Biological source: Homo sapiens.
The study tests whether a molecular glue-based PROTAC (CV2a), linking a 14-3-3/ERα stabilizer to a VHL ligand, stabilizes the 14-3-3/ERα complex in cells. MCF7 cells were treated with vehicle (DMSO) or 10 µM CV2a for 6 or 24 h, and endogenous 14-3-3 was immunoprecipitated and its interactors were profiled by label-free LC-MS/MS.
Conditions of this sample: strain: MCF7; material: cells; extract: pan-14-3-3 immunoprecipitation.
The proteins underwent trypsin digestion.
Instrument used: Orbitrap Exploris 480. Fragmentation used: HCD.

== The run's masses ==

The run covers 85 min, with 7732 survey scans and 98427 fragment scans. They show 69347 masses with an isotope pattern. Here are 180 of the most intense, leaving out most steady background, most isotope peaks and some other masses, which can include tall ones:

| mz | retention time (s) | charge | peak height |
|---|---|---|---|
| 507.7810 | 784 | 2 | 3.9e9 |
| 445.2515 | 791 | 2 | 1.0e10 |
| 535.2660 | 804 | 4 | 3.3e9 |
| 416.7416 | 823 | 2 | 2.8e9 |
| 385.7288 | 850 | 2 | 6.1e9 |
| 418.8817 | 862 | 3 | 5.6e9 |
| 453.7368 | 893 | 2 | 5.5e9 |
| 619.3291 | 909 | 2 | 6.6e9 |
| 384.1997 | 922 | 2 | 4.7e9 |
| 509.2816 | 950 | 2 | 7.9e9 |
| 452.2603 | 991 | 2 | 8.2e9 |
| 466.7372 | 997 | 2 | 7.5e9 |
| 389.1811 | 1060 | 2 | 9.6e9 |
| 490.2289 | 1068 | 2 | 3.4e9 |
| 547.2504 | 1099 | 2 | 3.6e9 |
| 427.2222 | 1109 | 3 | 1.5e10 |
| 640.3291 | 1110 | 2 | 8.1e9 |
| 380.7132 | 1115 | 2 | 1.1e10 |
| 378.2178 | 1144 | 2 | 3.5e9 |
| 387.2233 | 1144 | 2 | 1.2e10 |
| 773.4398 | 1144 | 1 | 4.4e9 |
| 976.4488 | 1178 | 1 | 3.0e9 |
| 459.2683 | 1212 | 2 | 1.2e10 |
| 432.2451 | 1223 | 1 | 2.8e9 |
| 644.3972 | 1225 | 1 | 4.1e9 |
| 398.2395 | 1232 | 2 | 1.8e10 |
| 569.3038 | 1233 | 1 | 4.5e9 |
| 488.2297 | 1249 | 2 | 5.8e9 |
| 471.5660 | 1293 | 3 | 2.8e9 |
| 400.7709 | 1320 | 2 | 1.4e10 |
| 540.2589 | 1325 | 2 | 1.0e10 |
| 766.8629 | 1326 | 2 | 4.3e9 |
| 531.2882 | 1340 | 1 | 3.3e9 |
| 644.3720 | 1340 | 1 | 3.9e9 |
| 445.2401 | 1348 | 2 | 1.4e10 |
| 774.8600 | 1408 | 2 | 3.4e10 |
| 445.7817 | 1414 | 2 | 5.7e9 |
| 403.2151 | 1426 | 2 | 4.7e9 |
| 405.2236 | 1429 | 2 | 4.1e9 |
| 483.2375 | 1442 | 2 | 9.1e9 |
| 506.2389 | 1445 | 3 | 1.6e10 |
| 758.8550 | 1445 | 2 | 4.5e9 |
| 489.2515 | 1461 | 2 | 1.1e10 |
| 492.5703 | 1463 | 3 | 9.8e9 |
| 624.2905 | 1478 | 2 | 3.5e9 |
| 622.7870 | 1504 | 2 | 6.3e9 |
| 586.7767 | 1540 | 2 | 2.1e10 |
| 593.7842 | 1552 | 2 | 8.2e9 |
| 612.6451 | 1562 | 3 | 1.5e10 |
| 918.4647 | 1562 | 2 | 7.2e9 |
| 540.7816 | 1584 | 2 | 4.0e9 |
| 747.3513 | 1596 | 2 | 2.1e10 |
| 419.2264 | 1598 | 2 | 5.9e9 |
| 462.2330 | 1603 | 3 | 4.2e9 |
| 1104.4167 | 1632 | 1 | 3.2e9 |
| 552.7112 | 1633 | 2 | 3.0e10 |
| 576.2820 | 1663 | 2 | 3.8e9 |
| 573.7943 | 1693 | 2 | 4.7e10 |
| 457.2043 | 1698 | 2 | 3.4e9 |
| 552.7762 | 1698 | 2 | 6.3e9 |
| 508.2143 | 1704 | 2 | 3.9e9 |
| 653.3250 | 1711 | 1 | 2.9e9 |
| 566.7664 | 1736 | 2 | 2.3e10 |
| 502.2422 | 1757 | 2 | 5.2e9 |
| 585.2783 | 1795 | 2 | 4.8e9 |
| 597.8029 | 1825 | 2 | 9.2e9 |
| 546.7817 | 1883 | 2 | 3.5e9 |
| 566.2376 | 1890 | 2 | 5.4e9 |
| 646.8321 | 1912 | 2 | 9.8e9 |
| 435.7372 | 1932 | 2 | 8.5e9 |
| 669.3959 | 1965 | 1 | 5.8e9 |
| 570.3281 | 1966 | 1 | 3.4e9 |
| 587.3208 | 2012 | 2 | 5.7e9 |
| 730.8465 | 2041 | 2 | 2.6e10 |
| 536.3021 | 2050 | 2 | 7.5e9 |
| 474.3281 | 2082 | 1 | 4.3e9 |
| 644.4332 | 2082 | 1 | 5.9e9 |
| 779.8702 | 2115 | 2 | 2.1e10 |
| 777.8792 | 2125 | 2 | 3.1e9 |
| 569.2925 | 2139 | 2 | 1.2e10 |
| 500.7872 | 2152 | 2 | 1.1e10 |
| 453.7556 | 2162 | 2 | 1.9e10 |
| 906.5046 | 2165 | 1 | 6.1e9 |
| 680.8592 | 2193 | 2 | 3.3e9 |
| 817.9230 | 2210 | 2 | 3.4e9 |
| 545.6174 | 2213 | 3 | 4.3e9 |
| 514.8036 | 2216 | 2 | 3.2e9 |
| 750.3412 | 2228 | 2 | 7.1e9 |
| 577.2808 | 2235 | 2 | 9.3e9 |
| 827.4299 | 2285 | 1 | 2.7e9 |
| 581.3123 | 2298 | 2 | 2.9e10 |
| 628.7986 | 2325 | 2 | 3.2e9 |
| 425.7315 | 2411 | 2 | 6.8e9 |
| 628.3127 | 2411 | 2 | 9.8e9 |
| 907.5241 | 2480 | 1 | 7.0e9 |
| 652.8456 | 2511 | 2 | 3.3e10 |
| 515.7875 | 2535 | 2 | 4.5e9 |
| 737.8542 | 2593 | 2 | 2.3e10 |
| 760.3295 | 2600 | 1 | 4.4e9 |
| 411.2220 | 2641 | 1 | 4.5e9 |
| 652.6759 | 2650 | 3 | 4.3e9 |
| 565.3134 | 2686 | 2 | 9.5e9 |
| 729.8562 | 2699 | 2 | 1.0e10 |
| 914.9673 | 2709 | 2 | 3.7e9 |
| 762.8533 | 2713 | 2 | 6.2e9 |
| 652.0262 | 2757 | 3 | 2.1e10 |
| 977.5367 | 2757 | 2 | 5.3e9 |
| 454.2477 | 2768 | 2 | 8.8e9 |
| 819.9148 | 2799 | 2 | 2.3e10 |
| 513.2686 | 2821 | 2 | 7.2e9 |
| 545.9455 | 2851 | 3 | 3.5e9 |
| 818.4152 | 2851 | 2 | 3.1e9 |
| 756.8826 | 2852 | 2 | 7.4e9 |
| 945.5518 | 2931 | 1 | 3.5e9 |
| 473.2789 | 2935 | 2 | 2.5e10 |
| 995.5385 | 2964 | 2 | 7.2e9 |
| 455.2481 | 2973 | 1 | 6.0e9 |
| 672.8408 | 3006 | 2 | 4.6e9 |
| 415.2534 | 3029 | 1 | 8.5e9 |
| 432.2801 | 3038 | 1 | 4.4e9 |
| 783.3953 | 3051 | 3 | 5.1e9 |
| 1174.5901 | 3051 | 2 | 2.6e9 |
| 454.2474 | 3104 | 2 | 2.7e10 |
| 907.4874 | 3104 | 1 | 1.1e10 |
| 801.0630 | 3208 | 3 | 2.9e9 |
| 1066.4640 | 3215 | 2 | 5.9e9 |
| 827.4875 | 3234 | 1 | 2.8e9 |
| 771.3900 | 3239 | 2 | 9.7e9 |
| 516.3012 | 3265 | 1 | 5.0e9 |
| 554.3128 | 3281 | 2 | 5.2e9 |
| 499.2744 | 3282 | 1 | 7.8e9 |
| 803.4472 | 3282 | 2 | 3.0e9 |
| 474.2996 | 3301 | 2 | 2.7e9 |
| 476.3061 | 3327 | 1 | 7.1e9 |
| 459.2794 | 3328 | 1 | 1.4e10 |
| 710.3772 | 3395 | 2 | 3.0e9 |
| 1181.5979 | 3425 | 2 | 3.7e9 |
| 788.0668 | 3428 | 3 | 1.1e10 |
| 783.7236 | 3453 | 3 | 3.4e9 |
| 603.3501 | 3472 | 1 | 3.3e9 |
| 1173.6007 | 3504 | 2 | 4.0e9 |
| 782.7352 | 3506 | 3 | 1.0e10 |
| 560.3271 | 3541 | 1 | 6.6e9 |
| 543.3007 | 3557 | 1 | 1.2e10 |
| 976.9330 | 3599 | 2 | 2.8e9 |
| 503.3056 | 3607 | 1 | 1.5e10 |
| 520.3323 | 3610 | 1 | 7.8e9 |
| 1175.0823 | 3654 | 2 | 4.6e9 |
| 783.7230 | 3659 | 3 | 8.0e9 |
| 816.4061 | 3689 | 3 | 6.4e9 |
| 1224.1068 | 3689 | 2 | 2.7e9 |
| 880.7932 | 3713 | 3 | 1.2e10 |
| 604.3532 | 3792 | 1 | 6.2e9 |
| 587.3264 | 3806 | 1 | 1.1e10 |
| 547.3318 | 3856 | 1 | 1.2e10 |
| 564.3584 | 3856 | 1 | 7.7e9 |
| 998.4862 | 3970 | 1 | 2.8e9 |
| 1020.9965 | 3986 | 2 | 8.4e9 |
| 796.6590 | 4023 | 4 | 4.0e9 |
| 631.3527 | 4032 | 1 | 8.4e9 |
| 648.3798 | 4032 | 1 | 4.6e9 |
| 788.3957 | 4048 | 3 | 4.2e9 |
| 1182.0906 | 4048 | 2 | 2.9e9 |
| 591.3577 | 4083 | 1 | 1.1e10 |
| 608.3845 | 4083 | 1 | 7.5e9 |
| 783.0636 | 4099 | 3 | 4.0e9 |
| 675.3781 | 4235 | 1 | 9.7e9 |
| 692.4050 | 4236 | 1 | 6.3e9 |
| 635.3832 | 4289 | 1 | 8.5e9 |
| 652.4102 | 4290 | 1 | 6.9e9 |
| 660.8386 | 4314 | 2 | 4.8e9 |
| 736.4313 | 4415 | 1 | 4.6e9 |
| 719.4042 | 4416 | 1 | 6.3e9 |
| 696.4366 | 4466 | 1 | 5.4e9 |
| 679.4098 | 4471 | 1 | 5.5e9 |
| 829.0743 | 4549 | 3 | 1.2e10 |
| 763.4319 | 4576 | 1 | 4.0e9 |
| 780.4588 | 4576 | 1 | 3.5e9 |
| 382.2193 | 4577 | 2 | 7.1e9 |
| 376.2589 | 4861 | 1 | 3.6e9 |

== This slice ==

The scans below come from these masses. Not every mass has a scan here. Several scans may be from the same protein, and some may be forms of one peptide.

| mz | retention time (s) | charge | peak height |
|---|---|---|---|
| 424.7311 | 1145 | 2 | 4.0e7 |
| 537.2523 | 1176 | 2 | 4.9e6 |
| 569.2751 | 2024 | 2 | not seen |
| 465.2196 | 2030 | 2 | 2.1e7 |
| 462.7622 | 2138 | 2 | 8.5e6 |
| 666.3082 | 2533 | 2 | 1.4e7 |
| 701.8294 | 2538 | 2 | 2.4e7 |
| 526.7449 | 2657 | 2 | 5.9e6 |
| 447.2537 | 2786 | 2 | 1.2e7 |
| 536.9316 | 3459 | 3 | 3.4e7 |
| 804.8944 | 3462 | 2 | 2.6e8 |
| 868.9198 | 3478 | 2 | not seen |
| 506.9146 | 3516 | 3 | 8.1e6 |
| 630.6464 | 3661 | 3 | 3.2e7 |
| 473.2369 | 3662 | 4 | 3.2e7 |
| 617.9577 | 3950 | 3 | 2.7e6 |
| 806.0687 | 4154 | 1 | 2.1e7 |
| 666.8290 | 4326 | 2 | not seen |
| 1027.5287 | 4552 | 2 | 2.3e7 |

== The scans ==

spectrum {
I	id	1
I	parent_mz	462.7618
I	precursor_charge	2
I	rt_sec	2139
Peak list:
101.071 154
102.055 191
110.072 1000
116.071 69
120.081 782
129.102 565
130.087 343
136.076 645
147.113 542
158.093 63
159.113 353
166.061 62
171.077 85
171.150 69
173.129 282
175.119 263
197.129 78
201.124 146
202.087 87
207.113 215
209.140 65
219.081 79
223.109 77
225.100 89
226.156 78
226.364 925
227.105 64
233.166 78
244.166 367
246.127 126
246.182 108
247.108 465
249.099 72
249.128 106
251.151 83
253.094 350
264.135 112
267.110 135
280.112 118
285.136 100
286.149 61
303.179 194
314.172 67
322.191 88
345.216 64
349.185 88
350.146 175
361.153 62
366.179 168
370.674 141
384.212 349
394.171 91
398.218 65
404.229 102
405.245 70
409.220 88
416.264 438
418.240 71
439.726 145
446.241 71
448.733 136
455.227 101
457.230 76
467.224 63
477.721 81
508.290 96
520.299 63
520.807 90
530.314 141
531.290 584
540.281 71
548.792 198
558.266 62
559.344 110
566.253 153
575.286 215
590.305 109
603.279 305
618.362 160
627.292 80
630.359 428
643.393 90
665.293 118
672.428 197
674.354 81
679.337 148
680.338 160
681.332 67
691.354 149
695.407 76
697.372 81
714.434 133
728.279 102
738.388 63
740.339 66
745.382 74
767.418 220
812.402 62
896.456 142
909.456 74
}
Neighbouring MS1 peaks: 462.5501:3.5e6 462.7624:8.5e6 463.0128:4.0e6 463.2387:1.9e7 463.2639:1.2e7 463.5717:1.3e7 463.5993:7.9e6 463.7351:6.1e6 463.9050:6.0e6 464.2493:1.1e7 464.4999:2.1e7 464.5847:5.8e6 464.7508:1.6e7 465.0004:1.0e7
Best candidate: DHLAELVK, near certain, 98%
Peak assignments: [(110.072, "Imm-H"), (129.102, "y1-H2O+"), (147.113, "y1+"), (253.094, "b2+"), (130.087, "y1-NH3+"), (672.428, "y6+"), (102.055, "Imm-E"), (366.179, "b3+"), (566.253, "b5+"), (679.337, "b6+"), (559.344, "y5+"), (246.182, "y2+"), (225.100, "a2+"), (405.245, "y7++")]

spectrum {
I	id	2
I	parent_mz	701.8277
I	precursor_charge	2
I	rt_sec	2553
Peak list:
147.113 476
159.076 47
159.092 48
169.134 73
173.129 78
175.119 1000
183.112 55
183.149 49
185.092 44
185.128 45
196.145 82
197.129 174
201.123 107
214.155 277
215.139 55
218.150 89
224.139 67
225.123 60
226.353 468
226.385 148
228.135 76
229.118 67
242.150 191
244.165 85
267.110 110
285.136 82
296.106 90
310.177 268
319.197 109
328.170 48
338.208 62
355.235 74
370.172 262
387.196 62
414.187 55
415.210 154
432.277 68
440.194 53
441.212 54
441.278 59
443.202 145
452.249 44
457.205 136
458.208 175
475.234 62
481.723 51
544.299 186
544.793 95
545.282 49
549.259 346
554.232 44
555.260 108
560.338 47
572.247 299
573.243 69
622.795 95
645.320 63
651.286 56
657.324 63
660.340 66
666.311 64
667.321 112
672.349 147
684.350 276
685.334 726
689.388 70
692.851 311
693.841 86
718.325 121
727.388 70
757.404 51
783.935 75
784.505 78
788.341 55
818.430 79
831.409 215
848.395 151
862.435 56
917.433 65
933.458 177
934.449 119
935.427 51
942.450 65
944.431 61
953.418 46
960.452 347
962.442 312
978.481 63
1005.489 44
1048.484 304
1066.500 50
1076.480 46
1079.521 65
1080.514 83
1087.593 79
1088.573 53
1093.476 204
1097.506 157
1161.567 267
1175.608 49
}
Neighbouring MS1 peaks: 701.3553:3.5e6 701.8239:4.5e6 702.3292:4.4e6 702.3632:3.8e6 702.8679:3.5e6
Best candidate: ASFHELYNMYK, near certain, 99%
Peak assignments: [(685.334, "b6+"), (147.113, "y1+"), (960.452, "y7+"), (549.259, "y8++"), (962.442, "b8+"), (572.247, "b5+"), (310.177, "y2+"), (831.409, "y6+"), (1093.476, "b9+"), (1097.506, "y8+"), (415.210, "a4+"), (848.395, "b7+"), (443.202, "b4+"), (718.325, "y5+"), (934.449, "a8+"), (667.321, "b6-H2O+"), (555.260, "y4+"), (622.795, "y9++"), (942.450, "y7-H2O+"), (666.311, "y10++"), (944.431, "b8-H2O+"), (441.212, "y3+"), (481.723, "b8++"), (159.076, "b2+"), (554.232, "b5-H2O+")]

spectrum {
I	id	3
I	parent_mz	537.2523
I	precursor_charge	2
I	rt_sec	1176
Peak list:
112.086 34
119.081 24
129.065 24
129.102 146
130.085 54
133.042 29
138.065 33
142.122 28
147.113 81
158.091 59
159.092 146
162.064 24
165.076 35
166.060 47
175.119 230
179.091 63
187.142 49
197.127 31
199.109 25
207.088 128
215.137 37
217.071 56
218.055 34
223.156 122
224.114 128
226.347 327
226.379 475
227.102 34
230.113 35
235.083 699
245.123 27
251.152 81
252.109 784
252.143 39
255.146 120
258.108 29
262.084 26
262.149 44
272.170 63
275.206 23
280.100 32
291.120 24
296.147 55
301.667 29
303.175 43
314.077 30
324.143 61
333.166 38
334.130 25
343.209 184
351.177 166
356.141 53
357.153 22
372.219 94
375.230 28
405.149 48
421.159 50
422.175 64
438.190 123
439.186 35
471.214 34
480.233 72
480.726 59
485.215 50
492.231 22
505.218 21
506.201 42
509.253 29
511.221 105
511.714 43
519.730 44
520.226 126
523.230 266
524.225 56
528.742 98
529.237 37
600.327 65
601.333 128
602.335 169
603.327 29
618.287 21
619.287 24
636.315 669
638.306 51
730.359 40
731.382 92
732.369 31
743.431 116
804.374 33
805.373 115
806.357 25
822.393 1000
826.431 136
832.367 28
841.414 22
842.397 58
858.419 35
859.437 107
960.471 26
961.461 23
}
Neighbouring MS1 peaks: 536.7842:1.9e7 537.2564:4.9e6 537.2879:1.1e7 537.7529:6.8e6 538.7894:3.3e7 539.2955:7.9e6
Best candidate: NHWLTC(+57.02)SR, near certain, 99%
Peak assignments: [(822.393, "y6+"), (252.109, "b2+"), (235.083, "b2-NH3+"), (636.315, "y5+"), (523.230, "y4+"), (175.119, "y1+"), (159.092, "Imm-W"), (224.114, "a2+"), (438.190, "b3+"), (805.373, "y6-NH3+"), (528.742, "parent-NH3++"), (480.233, "y7++"), (158.091, "y1-NH3+"), (421.159, "b3-NH3+"), (262.149, "y2+"), (506.201, "y4-NH3+"), (215.137, "int(LT)"), (112.086, "Imm-R-NH3"), (197.127, "int(LT-H2O)"), (133.042, "Imm-C(cam)"), (245.123, "y2-NH3+"), (262.084, "int(TC(+57.02))"), (619.287, "y5-NH3+"), (505.218, "y4-H2O+")]

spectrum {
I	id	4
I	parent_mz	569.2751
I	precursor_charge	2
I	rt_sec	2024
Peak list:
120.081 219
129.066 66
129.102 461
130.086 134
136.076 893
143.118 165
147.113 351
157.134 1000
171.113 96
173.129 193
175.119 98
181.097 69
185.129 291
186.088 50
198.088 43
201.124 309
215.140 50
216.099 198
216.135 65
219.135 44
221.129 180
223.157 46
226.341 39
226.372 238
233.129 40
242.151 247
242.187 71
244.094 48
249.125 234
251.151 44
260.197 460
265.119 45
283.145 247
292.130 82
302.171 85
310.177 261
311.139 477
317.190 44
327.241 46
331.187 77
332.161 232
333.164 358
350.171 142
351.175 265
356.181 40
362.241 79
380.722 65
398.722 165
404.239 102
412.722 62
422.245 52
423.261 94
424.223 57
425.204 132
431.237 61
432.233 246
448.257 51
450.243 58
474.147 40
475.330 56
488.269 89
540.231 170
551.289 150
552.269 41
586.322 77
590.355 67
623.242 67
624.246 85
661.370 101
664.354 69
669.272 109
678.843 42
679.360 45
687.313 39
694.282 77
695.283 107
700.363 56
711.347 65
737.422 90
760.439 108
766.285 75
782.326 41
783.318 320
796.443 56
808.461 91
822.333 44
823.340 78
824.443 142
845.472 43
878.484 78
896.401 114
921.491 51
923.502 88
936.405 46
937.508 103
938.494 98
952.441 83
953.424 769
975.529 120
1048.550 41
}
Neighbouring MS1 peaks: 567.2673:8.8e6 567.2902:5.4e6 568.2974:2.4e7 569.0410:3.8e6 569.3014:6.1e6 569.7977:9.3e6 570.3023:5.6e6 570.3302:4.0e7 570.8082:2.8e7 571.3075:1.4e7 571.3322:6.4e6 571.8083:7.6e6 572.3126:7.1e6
Best candidate: ALGLNEN(+0.98)DYK, near certain, 99%
Peak assignments: [(157.134, "a2+"), (136.076, "Imm-Y"), (953.424, "y8+"), (129.102, "y1-H2O+"), (147.113, "y1+"), (783.318, "y6+"), (185.129, "b2+"), (310.177, "y2+"), (242.151, "b3+"), (540.231, "y4+"), (130.086, "y1-NH3+"), (425.204, "y3+"), (896.401, "y7+"), (669.272, "y5+"), (766.285, "y6-NH3+"), (936.405, "y8-NH3+"), (474.147, "int(NEN(+0.98)D)")]

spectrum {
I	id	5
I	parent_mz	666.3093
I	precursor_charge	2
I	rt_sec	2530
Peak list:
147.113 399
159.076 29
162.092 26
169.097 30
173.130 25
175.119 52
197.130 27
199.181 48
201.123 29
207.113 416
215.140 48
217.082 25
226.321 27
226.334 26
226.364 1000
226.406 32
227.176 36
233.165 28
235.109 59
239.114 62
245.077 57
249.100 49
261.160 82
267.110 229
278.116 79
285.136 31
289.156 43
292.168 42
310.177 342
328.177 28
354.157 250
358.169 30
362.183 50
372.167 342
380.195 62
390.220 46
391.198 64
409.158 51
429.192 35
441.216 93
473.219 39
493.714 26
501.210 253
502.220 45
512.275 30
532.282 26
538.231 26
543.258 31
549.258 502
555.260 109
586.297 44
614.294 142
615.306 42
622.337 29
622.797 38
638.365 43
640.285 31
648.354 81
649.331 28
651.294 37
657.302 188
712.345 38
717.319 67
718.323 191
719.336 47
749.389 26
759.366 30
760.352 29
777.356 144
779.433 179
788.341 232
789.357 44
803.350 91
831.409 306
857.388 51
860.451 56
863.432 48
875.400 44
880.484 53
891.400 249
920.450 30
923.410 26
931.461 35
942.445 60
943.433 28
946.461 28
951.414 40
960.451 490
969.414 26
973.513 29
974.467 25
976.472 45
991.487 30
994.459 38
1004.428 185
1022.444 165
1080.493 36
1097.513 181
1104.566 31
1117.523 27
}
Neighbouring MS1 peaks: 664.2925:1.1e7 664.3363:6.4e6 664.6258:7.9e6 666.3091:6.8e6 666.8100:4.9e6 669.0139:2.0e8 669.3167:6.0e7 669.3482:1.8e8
Against scan 2, the neutral mass is about 71.04 Da lighter. Shared peaks include that scan's y3+, y4+, y5+, y6+, y7+, y8+, y8++ and y9++. Shifted by that mass: that scan's b4+ to 372.167 (b3+ here), b5+ to 501.210 (b4+ here), b6+ to 614.294 (b5+ here), b7+ to 777.356 (b6+ here), b8+ to 891.400 (b7+ here).
Best candidate: SFHELYNMYK, near certain, 99%
Peak assignments: [(549.258, "y8++"), (960.451, "y7+"), (207.113, "a2+"), (147.113, "y1+"), (372.167, "b3+"), (310.177, "y2+"), (831.409, "y6+"), (501.210, "b4+"), (354.157, "b3-H2O+"), (891.400, "b7+"), (267.110, "int(HE)"), (718.323, "y5+"), (657.302, "parent-H2O++"), (1004.428, "b8-H2O+"), (1097.513, "y8+"), (1022.444, "b8+"), (777.356, "b6+"), (614.294, "b5+"), (555.260, "y4+"), (441.216, "y3+"), (278.116, "int(YN)"), (391.198, "int(LYN)"), (380.195, "int(HEL)"), (239.114, "int(HE-CO)"), (942.445, "y7-H2O+"), (235.109, "b2+"), (362.183, "int(HEL-H2O)"), (249.100, "int(HE-H2O)"), (586.297, "a5+"), (292.168, "y2-H2O+"), (473.219, "a4+"), (622.797, "y9++"), (1080.493, "y8-NH3+"), (543.258, "int(HELY)"), (285.136, "int(FH)"), (943.433, "y7-NH3+"), (538.231, "y4-NH3+")]

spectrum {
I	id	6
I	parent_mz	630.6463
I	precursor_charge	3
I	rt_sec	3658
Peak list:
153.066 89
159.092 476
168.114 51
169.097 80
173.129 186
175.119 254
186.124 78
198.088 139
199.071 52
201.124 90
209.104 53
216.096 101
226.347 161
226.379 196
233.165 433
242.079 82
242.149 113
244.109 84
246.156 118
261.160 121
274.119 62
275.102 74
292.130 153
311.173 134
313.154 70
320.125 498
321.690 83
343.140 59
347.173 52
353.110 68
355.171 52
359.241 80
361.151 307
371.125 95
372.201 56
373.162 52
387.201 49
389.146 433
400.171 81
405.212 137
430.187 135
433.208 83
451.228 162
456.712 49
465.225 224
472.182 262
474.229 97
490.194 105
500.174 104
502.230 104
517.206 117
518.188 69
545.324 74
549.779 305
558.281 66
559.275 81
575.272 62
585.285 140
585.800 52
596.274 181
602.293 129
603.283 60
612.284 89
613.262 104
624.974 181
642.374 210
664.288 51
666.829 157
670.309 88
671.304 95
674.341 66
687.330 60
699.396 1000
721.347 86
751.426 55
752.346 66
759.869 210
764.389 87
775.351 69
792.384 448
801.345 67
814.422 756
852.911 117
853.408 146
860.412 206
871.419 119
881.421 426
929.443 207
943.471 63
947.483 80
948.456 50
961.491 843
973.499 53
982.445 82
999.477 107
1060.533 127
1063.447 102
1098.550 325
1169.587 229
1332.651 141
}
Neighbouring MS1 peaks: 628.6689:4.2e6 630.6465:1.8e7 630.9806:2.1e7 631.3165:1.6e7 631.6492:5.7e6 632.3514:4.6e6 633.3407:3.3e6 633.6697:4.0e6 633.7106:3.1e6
Best candidate: KGWWYAHFDGPWIAR, near certain, 99%
Peak assignments: [(699.396, "y6+"), (961.491, "y8+"), (814.422, "y7+"), (320.125, "int(FDG)"), (159.092, "Imm-W"), (792.384, "b6+"), (881.421, "y14++"), (1098.550, "y9+"), (549.779, "y9++"), (175.119, "y1+"), (1169.587, "y10+"), (465.225, "b7++"), (642.374, "y5+"), (759.869, "y12++"), (929.443, "b7+"), (596.274, "b9++"), (624.974, "parent-NH3+++"), (666.829, "y11++"), (853.408, "y13++ iso1"), (1332.651, "y11+"), (430.187, "int(GWW)"), (246.156, "y2+"), (852.911, "y13++"), (764.389, "a6+"), (721.347, "b5+"), (244.109, "int(GW)"), (321.690, "y5++"), (359.241, "y3+"), (169.097, "b2-NH3+"), (186.124, "b2+"), (545.324, "y4+"), (775.351, "b6-NH3+"), (558.281, "b4+"), (372.201, "b3+"), (209.104, "int(AH)"), (168.114, "b2-H2O+"), (456.712, "b7-NH3++")]

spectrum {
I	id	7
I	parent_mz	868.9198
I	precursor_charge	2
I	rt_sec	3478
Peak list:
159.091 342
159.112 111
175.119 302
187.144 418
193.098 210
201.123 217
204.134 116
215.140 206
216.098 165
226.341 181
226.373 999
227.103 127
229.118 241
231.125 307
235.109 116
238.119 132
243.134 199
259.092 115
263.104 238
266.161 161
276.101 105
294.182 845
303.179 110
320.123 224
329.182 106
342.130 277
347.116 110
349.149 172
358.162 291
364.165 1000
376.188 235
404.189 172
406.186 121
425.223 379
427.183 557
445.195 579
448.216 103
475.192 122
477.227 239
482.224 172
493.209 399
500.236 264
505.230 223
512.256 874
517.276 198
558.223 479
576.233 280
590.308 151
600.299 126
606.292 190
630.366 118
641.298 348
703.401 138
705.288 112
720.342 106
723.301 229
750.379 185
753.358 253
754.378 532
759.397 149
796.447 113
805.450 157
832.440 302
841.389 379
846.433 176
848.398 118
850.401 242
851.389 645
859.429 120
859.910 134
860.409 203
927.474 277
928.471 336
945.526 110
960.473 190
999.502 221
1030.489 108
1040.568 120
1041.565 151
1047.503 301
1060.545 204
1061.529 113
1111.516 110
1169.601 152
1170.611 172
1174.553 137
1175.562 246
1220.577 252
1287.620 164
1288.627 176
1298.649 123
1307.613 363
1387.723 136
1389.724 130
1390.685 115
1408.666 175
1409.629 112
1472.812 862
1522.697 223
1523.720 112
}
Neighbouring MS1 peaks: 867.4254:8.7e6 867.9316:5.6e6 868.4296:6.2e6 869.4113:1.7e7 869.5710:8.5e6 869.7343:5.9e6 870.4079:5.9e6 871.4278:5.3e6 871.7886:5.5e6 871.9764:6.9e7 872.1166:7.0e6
Best candidate: TINTSC(+57.02)DIELLAAC(+57.02)R, near certain, 99%
Peak assignments: [(187.144, "a2+"), (1307.613, "y11+"), (175.119, "y1+"), (832.440, "y7+"), (500.236, "b5-NH3+"), (1220.577, "y10+"), (477.227, "y4+"), (1522.697, "y13+"), (215.140, "b2+"), (1060.545, "y9+"), (860.409, "parent-NH3++"), (1408.666, "y12+"), (590.308, "y5+"), (703.401, "y6+"), (859.910, "parent-H2O++"), (406.186, "y3+"), (945.526, "y8+"), (329.182, "b3+")]

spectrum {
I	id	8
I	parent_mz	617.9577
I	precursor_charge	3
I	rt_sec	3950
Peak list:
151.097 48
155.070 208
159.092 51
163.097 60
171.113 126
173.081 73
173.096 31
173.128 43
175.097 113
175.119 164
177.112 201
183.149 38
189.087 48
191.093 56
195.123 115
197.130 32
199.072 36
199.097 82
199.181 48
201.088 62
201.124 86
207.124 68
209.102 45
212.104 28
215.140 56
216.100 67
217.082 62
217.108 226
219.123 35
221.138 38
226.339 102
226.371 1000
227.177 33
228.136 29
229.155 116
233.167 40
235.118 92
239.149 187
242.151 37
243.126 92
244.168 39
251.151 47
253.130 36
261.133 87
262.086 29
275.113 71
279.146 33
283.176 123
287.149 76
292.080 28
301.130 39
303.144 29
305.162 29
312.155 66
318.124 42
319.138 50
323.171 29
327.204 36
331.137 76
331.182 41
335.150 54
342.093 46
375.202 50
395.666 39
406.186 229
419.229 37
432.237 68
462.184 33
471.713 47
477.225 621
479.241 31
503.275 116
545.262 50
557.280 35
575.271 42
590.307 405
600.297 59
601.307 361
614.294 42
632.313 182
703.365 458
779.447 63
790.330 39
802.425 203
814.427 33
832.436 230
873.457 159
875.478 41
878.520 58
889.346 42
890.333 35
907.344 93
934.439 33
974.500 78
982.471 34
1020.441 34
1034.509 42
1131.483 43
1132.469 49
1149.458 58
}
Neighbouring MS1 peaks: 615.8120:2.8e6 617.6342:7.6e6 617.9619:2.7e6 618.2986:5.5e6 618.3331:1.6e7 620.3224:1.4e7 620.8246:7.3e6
Compared with scan 7, the neutral mass is about 115.03 Da heavier. Recurring here: that scan's y1+, y3+, y4+, y5+ and y7+.
Best candidate: DTINTSC(+57.02)DIELLAAC(+57.02)R, near certain, 99%
Peak assignments: [(477.225, "y4+"), (590.307, "y5+"), (832.436, "y7+"), (406.186, "y3+"), (175.119, "y1+"), (907.344, "b8+"), (287.149, "y5-NH3++"), (312.155, "b3-H2O+"), (217.082, "b2+"), (1149.458, "b10+"), (335.150, "y2+"), (545.262, "b5+"), (189.087, "a2+"), (1131.483, "b10-H2O+"), (889.346, "b8-H2O+"), (318.124, "y2-NH3+"), (199.072, "b2-H2O+"), (890.333, "b8-NH3+"), (1020.441, "b9+"), (814.427, "y7-H2O+")]
Looks chimeric with: AVC(+57.02)MLSNTTAVAEAWAR (3+, m/z 617.63): b2+ 171.113, y3+ 432.237, b4+ 462.184, y4+ 503.275, b5+ 575.271, y5+ 632.313, y7+ 802.425, y8+ 873.457

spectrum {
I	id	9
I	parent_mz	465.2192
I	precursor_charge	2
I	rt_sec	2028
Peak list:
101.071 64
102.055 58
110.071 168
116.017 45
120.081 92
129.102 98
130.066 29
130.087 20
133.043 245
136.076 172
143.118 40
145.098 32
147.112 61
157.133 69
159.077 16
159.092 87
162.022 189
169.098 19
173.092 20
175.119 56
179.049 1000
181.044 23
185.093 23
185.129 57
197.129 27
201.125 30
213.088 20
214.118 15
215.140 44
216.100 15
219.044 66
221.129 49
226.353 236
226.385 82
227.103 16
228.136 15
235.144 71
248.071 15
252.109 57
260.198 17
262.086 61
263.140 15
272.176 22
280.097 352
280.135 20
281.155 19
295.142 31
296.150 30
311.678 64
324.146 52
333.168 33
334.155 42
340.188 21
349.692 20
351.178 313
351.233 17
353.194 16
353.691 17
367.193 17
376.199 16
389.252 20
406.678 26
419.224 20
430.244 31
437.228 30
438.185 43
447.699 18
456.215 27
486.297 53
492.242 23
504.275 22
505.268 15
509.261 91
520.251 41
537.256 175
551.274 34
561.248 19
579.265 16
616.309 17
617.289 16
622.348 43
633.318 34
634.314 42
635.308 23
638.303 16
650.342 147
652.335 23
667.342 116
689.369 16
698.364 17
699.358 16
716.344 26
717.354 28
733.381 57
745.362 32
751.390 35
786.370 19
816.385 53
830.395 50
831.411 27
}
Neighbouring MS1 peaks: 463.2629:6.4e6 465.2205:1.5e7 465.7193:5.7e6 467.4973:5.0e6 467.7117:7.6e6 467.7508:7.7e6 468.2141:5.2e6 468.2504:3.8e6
Best candidate: VNHWLTC(+57.02), very likely, 90%
Peak assignments: [(179.049, "y1+"), (280.097, "y2+"), (351.178, "b3+"), (133.043, "Imm-C(cam)"), (537.256, "b4+"), (110.071, "Imm-H"), (650.342, "b5+"), (509.261, "a4+"), (159.092, "Imm-W"), (262.086, "y2-H2O+"), (252.109, "int(NH)"), (733.381, "b6-H2O+"), (324.146, "int(HW)"), (215.140, "int(LT)"), (622.348, "a5+"), (334.155, "b3-NH3+"), (751.390, "b6+"), (551.274, "int(NHWL)"), (633.318, "b5-NH3+"), (333.168, "b3-H2O+"), (437.228, "int(HWL)"), (296.150, "int(HW-CO)"), (197.129, "int(LT-H2O)"), (456.215, "parent-H2O++"), (406.678, "y6-H2O++"), (561.248, "y4-H2O+"), (367.193, "b6-H2O++"), (579.265, "y4+"), (376.199, "b6++"), (214.118, "b2+")]

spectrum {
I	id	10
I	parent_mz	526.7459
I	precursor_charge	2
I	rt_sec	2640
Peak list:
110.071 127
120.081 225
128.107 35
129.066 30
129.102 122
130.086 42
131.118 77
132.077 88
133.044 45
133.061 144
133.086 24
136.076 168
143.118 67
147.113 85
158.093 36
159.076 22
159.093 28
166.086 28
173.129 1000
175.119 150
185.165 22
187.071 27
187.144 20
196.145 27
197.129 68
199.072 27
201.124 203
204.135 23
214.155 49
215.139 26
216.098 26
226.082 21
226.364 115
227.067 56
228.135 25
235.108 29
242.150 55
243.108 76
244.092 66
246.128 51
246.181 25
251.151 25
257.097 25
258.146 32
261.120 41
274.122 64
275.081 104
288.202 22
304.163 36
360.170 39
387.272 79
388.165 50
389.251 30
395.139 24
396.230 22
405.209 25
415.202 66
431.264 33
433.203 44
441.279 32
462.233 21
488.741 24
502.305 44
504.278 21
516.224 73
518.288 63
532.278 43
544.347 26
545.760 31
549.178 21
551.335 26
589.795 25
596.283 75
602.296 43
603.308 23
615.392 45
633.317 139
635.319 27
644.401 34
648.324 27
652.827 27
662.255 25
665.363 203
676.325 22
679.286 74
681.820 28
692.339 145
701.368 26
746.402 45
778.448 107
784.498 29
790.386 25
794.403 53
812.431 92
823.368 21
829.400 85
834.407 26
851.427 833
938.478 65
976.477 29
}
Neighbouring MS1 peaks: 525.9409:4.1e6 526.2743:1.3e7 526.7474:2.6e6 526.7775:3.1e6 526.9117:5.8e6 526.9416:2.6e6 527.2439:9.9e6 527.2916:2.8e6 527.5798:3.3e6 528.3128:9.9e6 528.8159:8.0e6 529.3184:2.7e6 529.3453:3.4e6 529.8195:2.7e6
Best candidate: C(+57.02)GGIQYLQN, very likely, 85%
Peak assignments: [(136.076, "Imm-Y"), (133.061, "y1+"), (275.081, "b3+"), (243.108, "y2-H2O+"), (679.286, "b6+"), (516.224, "b5+"), (244.092, "y2-NH3+"), (388.165, "b4+"), (133.044, "a1+"), (261.120, "y2+"), (360.170, "a4+"), (662.255, "b6-NH3+")]

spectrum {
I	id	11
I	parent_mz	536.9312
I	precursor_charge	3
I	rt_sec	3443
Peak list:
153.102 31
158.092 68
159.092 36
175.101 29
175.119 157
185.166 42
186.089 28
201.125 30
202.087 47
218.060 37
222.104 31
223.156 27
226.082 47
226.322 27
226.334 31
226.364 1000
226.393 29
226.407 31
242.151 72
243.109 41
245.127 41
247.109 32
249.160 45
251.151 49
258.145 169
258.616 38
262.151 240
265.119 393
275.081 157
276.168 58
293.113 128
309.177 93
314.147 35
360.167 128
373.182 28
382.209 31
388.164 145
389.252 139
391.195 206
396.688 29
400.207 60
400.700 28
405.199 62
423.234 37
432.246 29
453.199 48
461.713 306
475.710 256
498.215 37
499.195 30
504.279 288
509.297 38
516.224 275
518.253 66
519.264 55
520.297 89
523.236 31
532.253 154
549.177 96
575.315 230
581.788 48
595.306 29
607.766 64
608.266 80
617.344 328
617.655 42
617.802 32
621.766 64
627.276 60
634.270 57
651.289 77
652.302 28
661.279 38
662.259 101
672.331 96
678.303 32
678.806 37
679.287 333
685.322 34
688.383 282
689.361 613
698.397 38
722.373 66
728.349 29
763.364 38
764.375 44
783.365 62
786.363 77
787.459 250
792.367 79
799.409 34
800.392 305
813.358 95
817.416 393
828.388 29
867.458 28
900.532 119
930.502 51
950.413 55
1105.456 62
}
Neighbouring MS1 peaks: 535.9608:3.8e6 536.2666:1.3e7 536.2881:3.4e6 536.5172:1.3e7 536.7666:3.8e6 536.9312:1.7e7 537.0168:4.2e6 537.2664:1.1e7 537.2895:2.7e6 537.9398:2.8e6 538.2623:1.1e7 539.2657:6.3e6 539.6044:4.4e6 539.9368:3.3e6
Compared with scan 10, this peptide measures about 556.29 Da heavier. The peaks in common include scan 10's b3+, b4+, b5+ and b6+. Moved by the same mass: that scan's y1+ to 689.361 (y6+ here), y2+ to 817.416 (y7+ here).
Best candidate: C(+57.02)GGIQYLQNAIESR, near certain, 99%
Peak assignments: [(689.361, "y6+"), (817.416, "y7+"), (679.287, "b6+"), (800.392, "y7-NH3+"), (504.279, "y4+"), (516.224, "b5+"), (262.151, "y2+"), (575.315, "y5+"), (391.195, "y3+"), (275.081, "b3+"), (175.119, "y1+"), (388.164, "b4+"), (662.259, "b6-NH3+"), (672.331, "y6-NH3+"), (792.367, "b7+"), (651.289, "a6+"), (158.092, "y1-NH3+"), (400.207, "y7-H2O++"), (930.502, "y8+"), (764.375, "a7+"), (245.127, "y2-NH3+"), (661.279, "b6-H2O+"), (498.215, "b5-H2O+"), (218.060, "b2+"), (314.147, "int(QNA)"), (799.409, "y7-H2O+"), (499.195, "b5-NH3+"), (400.700, "y7-NH3++"), (373.182, "y3-H2O+")]
Looks chimeric with: YEPERDEWHLVAPMLTR (4+, m/z 536.27): y2+ 276.168, b2+ 293.113, y3+ 389.252, y5+ 617.344, y6+ 688.383, y8+ 900.532, b8+ 1105.456

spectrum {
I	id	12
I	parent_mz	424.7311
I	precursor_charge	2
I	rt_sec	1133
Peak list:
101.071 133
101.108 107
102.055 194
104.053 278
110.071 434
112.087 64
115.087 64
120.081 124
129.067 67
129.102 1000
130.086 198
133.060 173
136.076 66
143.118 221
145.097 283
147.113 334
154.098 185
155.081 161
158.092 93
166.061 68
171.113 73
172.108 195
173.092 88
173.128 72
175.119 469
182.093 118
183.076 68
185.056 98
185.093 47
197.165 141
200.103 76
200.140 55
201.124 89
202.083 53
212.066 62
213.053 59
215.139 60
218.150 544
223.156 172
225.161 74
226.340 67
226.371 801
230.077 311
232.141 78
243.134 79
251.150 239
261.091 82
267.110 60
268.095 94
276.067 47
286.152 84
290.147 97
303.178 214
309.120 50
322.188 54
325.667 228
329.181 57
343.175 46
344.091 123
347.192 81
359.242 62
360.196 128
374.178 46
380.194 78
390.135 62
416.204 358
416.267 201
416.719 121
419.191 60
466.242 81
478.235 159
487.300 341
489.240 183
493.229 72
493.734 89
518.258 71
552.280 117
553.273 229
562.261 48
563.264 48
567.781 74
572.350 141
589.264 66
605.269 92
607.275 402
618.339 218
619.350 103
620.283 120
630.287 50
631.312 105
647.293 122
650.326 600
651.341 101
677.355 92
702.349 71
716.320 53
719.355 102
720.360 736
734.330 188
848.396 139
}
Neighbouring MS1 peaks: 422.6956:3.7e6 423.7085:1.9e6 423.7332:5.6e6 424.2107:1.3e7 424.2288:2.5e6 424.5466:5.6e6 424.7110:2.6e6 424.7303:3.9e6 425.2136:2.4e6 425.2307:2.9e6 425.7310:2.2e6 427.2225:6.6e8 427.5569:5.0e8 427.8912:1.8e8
Best candidate: KLEMEAK, near certain, 99%
Peak assignments: [(129.102, "y1-H2O+"), (720.360, "y6+"), (218.150, "y2+"), (607.275, "y5+"), (147.113, "y1+"), (104.053, "Imm-M"), (130.086, "y1-NH3+"), (102.055, "Imm-E"), (478.235, "y4+"), (101.108, "a1+"), (631.312, "b5+"), (201.124, "y2-NH3+"), (347.192, "y3+"), (225.161, "b2-NH3+"), (702.349, "b6+"), (589.264, "y5-H2O+"), (390.135, "int(EME)"), (329.181, "y3-H2O+"), (200.140, "y2-H2O+"), (374.178, "int(LEM)")]

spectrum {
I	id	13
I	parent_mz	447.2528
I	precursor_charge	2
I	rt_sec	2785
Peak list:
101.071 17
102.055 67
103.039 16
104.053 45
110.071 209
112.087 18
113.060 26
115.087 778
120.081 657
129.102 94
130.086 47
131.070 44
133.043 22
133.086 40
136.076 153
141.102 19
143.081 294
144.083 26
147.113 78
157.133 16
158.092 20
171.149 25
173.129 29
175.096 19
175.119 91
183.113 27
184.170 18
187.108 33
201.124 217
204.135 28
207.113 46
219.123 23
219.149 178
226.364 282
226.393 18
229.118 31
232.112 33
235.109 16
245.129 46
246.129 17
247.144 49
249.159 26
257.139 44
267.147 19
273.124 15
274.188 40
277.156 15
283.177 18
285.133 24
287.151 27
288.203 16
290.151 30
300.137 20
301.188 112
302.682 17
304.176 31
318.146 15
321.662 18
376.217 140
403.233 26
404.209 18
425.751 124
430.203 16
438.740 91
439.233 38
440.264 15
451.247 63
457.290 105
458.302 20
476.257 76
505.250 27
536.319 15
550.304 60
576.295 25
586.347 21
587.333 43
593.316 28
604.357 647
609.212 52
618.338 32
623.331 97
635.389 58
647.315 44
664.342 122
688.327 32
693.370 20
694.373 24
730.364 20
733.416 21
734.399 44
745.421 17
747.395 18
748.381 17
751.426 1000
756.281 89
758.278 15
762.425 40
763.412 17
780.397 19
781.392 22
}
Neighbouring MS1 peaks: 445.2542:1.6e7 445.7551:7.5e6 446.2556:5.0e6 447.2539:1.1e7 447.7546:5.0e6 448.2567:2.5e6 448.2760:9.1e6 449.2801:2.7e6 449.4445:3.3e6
Best candidate: (+43.01)-VFFRPGK, likely, 75%
Peak assignments: [(751.426, "y6+"), (115.087, "a1+"), (120.081, "Imm-F"), (604.357, "y5+"), (143.081, "b1+"), (376.217, "y6++"), (301.188, "y3+"), (457.290, "y4+"), (129.102, "y1-H2O+"), (438.740, "parent-NH3++"), (147.113, "y1+"), (451.247, "int(FFR)"), (130.086, "y1-NH3+"), (734.399, "y6-NH3+"), (587.333, "y5-NH3+"), (187.108, "y2-NH3+"), (304.176, "int(FR)"), (290.151, "b2+"), (204.135, "y2+"), (593.316, "b4+"), (576.295, "b4-NH3+"), (730.364, "b6-NH3+"), (747.395, "b6+"), (112.087, "Imm-R-NH3"), (283.177, "y3-H2O+"), (302.682, "y5++"), (440.264, "y4-NH3+")]

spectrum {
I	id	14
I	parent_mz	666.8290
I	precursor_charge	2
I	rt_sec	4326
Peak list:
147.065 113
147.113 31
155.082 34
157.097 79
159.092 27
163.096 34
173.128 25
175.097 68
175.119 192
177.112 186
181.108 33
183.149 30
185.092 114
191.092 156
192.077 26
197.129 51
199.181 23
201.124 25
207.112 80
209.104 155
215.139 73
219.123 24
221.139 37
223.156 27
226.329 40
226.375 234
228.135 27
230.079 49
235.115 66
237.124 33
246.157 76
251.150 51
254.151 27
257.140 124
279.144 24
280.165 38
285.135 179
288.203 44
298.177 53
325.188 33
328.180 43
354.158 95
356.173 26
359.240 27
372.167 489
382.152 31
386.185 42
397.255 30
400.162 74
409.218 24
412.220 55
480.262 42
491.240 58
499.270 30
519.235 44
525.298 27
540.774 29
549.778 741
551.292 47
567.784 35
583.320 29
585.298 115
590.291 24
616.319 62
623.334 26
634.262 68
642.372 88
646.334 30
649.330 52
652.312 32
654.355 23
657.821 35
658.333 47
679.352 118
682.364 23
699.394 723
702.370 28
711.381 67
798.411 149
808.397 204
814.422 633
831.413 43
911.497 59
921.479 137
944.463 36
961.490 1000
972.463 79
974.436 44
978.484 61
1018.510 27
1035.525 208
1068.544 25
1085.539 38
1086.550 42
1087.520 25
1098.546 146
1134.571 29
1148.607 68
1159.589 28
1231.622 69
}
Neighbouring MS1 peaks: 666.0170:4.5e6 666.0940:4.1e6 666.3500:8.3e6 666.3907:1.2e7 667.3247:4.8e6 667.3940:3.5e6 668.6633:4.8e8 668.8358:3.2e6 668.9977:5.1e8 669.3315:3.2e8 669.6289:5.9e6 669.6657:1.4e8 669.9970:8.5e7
Against scan 6, the neutral mass is about 557.27 Da lighter. Recurring here: that scan's y2+, y3+, y5+, y6+, y7+, y8+, y9+ and y9++. Moved by the same mass: that scan's b7+ to 372.167 (b3+ here).
Best candidate: YAHFDGPWIAR, near certain, 99%
Peak assignments: [(961.490, "y8+"), (549.778, "y9++"), (699.394, "y6+"), (814.422, "y7+"), (372.167, "b3+"), (175.119, "y1+"), (285.135, "int(HF)"), (209.104, "int(AH)"), (1098.546, "y9+"), (257.140, "int(HF-CO)"), (585.298, "y10++"), (354.158, "b3-H2O+"), (642.372, "y5+"), (207.112, "a2+"), (246.157, "y2+"), (400.162, "int(HFD)"), (634.262, "b5+"), (491.240, "a4+"), (519.235, "b4+"), (944.463, "y8-NH3+"), (657.821, "parent-H2O++"), (155.082, "int(GP)"), (181.108, "int(AH-CO)"), (540.774, "y9-H2O++"), (159.092, "Imm-W"), (359.240, "y3+"), (356.173, "int(AHF)"), (682.364, "y6-NH3+")]

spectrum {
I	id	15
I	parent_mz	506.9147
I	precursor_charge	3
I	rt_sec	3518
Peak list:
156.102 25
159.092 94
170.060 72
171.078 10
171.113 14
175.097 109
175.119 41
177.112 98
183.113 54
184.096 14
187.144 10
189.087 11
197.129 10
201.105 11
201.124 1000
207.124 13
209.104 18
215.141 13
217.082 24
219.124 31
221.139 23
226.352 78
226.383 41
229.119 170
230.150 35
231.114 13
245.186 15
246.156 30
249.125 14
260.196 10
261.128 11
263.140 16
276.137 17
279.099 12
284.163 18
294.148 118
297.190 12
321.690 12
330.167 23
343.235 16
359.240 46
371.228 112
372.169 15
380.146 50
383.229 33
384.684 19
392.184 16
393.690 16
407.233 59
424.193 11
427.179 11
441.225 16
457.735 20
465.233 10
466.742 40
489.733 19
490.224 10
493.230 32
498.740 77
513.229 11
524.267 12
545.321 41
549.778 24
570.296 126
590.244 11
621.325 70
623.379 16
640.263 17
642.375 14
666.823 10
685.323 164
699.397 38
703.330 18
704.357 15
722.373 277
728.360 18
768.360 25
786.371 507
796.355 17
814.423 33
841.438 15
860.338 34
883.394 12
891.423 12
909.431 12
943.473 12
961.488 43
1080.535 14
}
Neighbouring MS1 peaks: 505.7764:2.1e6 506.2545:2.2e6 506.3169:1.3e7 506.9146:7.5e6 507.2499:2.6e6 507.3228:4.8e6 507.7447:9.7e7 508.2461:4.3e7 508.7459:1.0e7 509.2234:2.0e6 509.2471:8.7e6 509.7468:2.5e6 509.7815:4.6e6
Compared with scan 14, this peptide measures about 186.08 Da heavier. The peaks in common include scan 14's y1+, y2+, y3+, y5+, y6+, y7+, y8+ and y9++.
Best candidate: WYAHFDGPWIAR, very likely, 90%
Peak assignments: [(159.092, "Imm-W"), (359.240, "y3+"), (961.488, "y8+"), (545.321, "y4+"), (175.119, "y1+"), (699.397, "y6+"), (814.423, "y7+"), (246.156, "y2+"), (549.778, "y9++"), (1080.535, "y9-H2O+"), (642.375, "y5+"), (321.690, "y5++"), (943.473, "y8-H2O+"), (666.823, "y11++")]

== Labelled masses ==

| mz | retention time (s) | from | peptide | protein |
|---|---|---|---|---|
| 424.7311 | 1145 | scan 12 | KLEMEAK | MYO6 |
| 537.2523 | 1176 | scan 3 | NHWLTC(+57.02)SR | MYO6 |
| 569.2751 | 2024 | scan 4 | ALGLNEN(+0.98)DYK | MYO6 |
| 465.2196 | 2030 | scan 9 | VNHWLTC(+57.02) | MYO6 |
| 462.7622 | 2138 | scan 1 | DHLAELVK | MYO6 |
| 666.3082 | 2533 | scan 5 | SFHELYNMYK | MYO6 |
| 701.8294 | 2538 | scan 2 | ASFHELYNMYK | MYO6 |
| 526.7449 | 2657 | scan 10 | C(+57.02)GGIQYLQN | MYO6 |
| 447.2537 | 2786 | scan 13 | (+43.01)-VFFRPGK (uncertain) | MYO6, if the peptide is right |
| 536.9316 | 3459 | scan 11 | C(+57.02)GGIQYLQNAIESR | MYO6 |
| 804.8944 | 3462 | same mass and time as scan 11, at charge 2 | C(+57.02)GGIQYLQNAIESR | MYO6 |
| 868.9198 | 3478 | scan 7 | TINTSC(+57.02)DIELLAAC(+57.02)R | MYO6 |
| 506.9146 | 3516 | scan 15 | WYAHFDGPWIAR | MYO6 |
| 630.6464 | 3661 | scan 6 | KGWWYAHFDGPWIAR | MYO6 |
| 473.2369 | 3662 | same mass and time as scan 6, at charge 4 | KGWWYAHFDGPWIAR | MYO6 |
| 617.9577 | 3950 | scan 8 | DTINTSC(+57.02)DIELLAAC(+57.02)R | MYO6 |
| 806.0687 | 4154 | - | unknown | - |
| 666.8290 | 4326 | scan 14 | YAHFDGPWIAR | MYO6 |
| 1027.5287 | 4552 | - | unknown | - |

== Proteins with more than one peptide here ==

- Scans 1, 2, 3, 4, 5, 6, 7, 8, 9, 10, 11, 12, 14 and 15: 14 peptides of Unconventional myosin-VI (MYO6, Q9UM54). These scans cover residues 709-719, 741-750, 775-782, 784-792, 957-963, 1096-1111, 1199-1213 and 1265-1278 of its 1294 residues. Scan 13 may belong here too.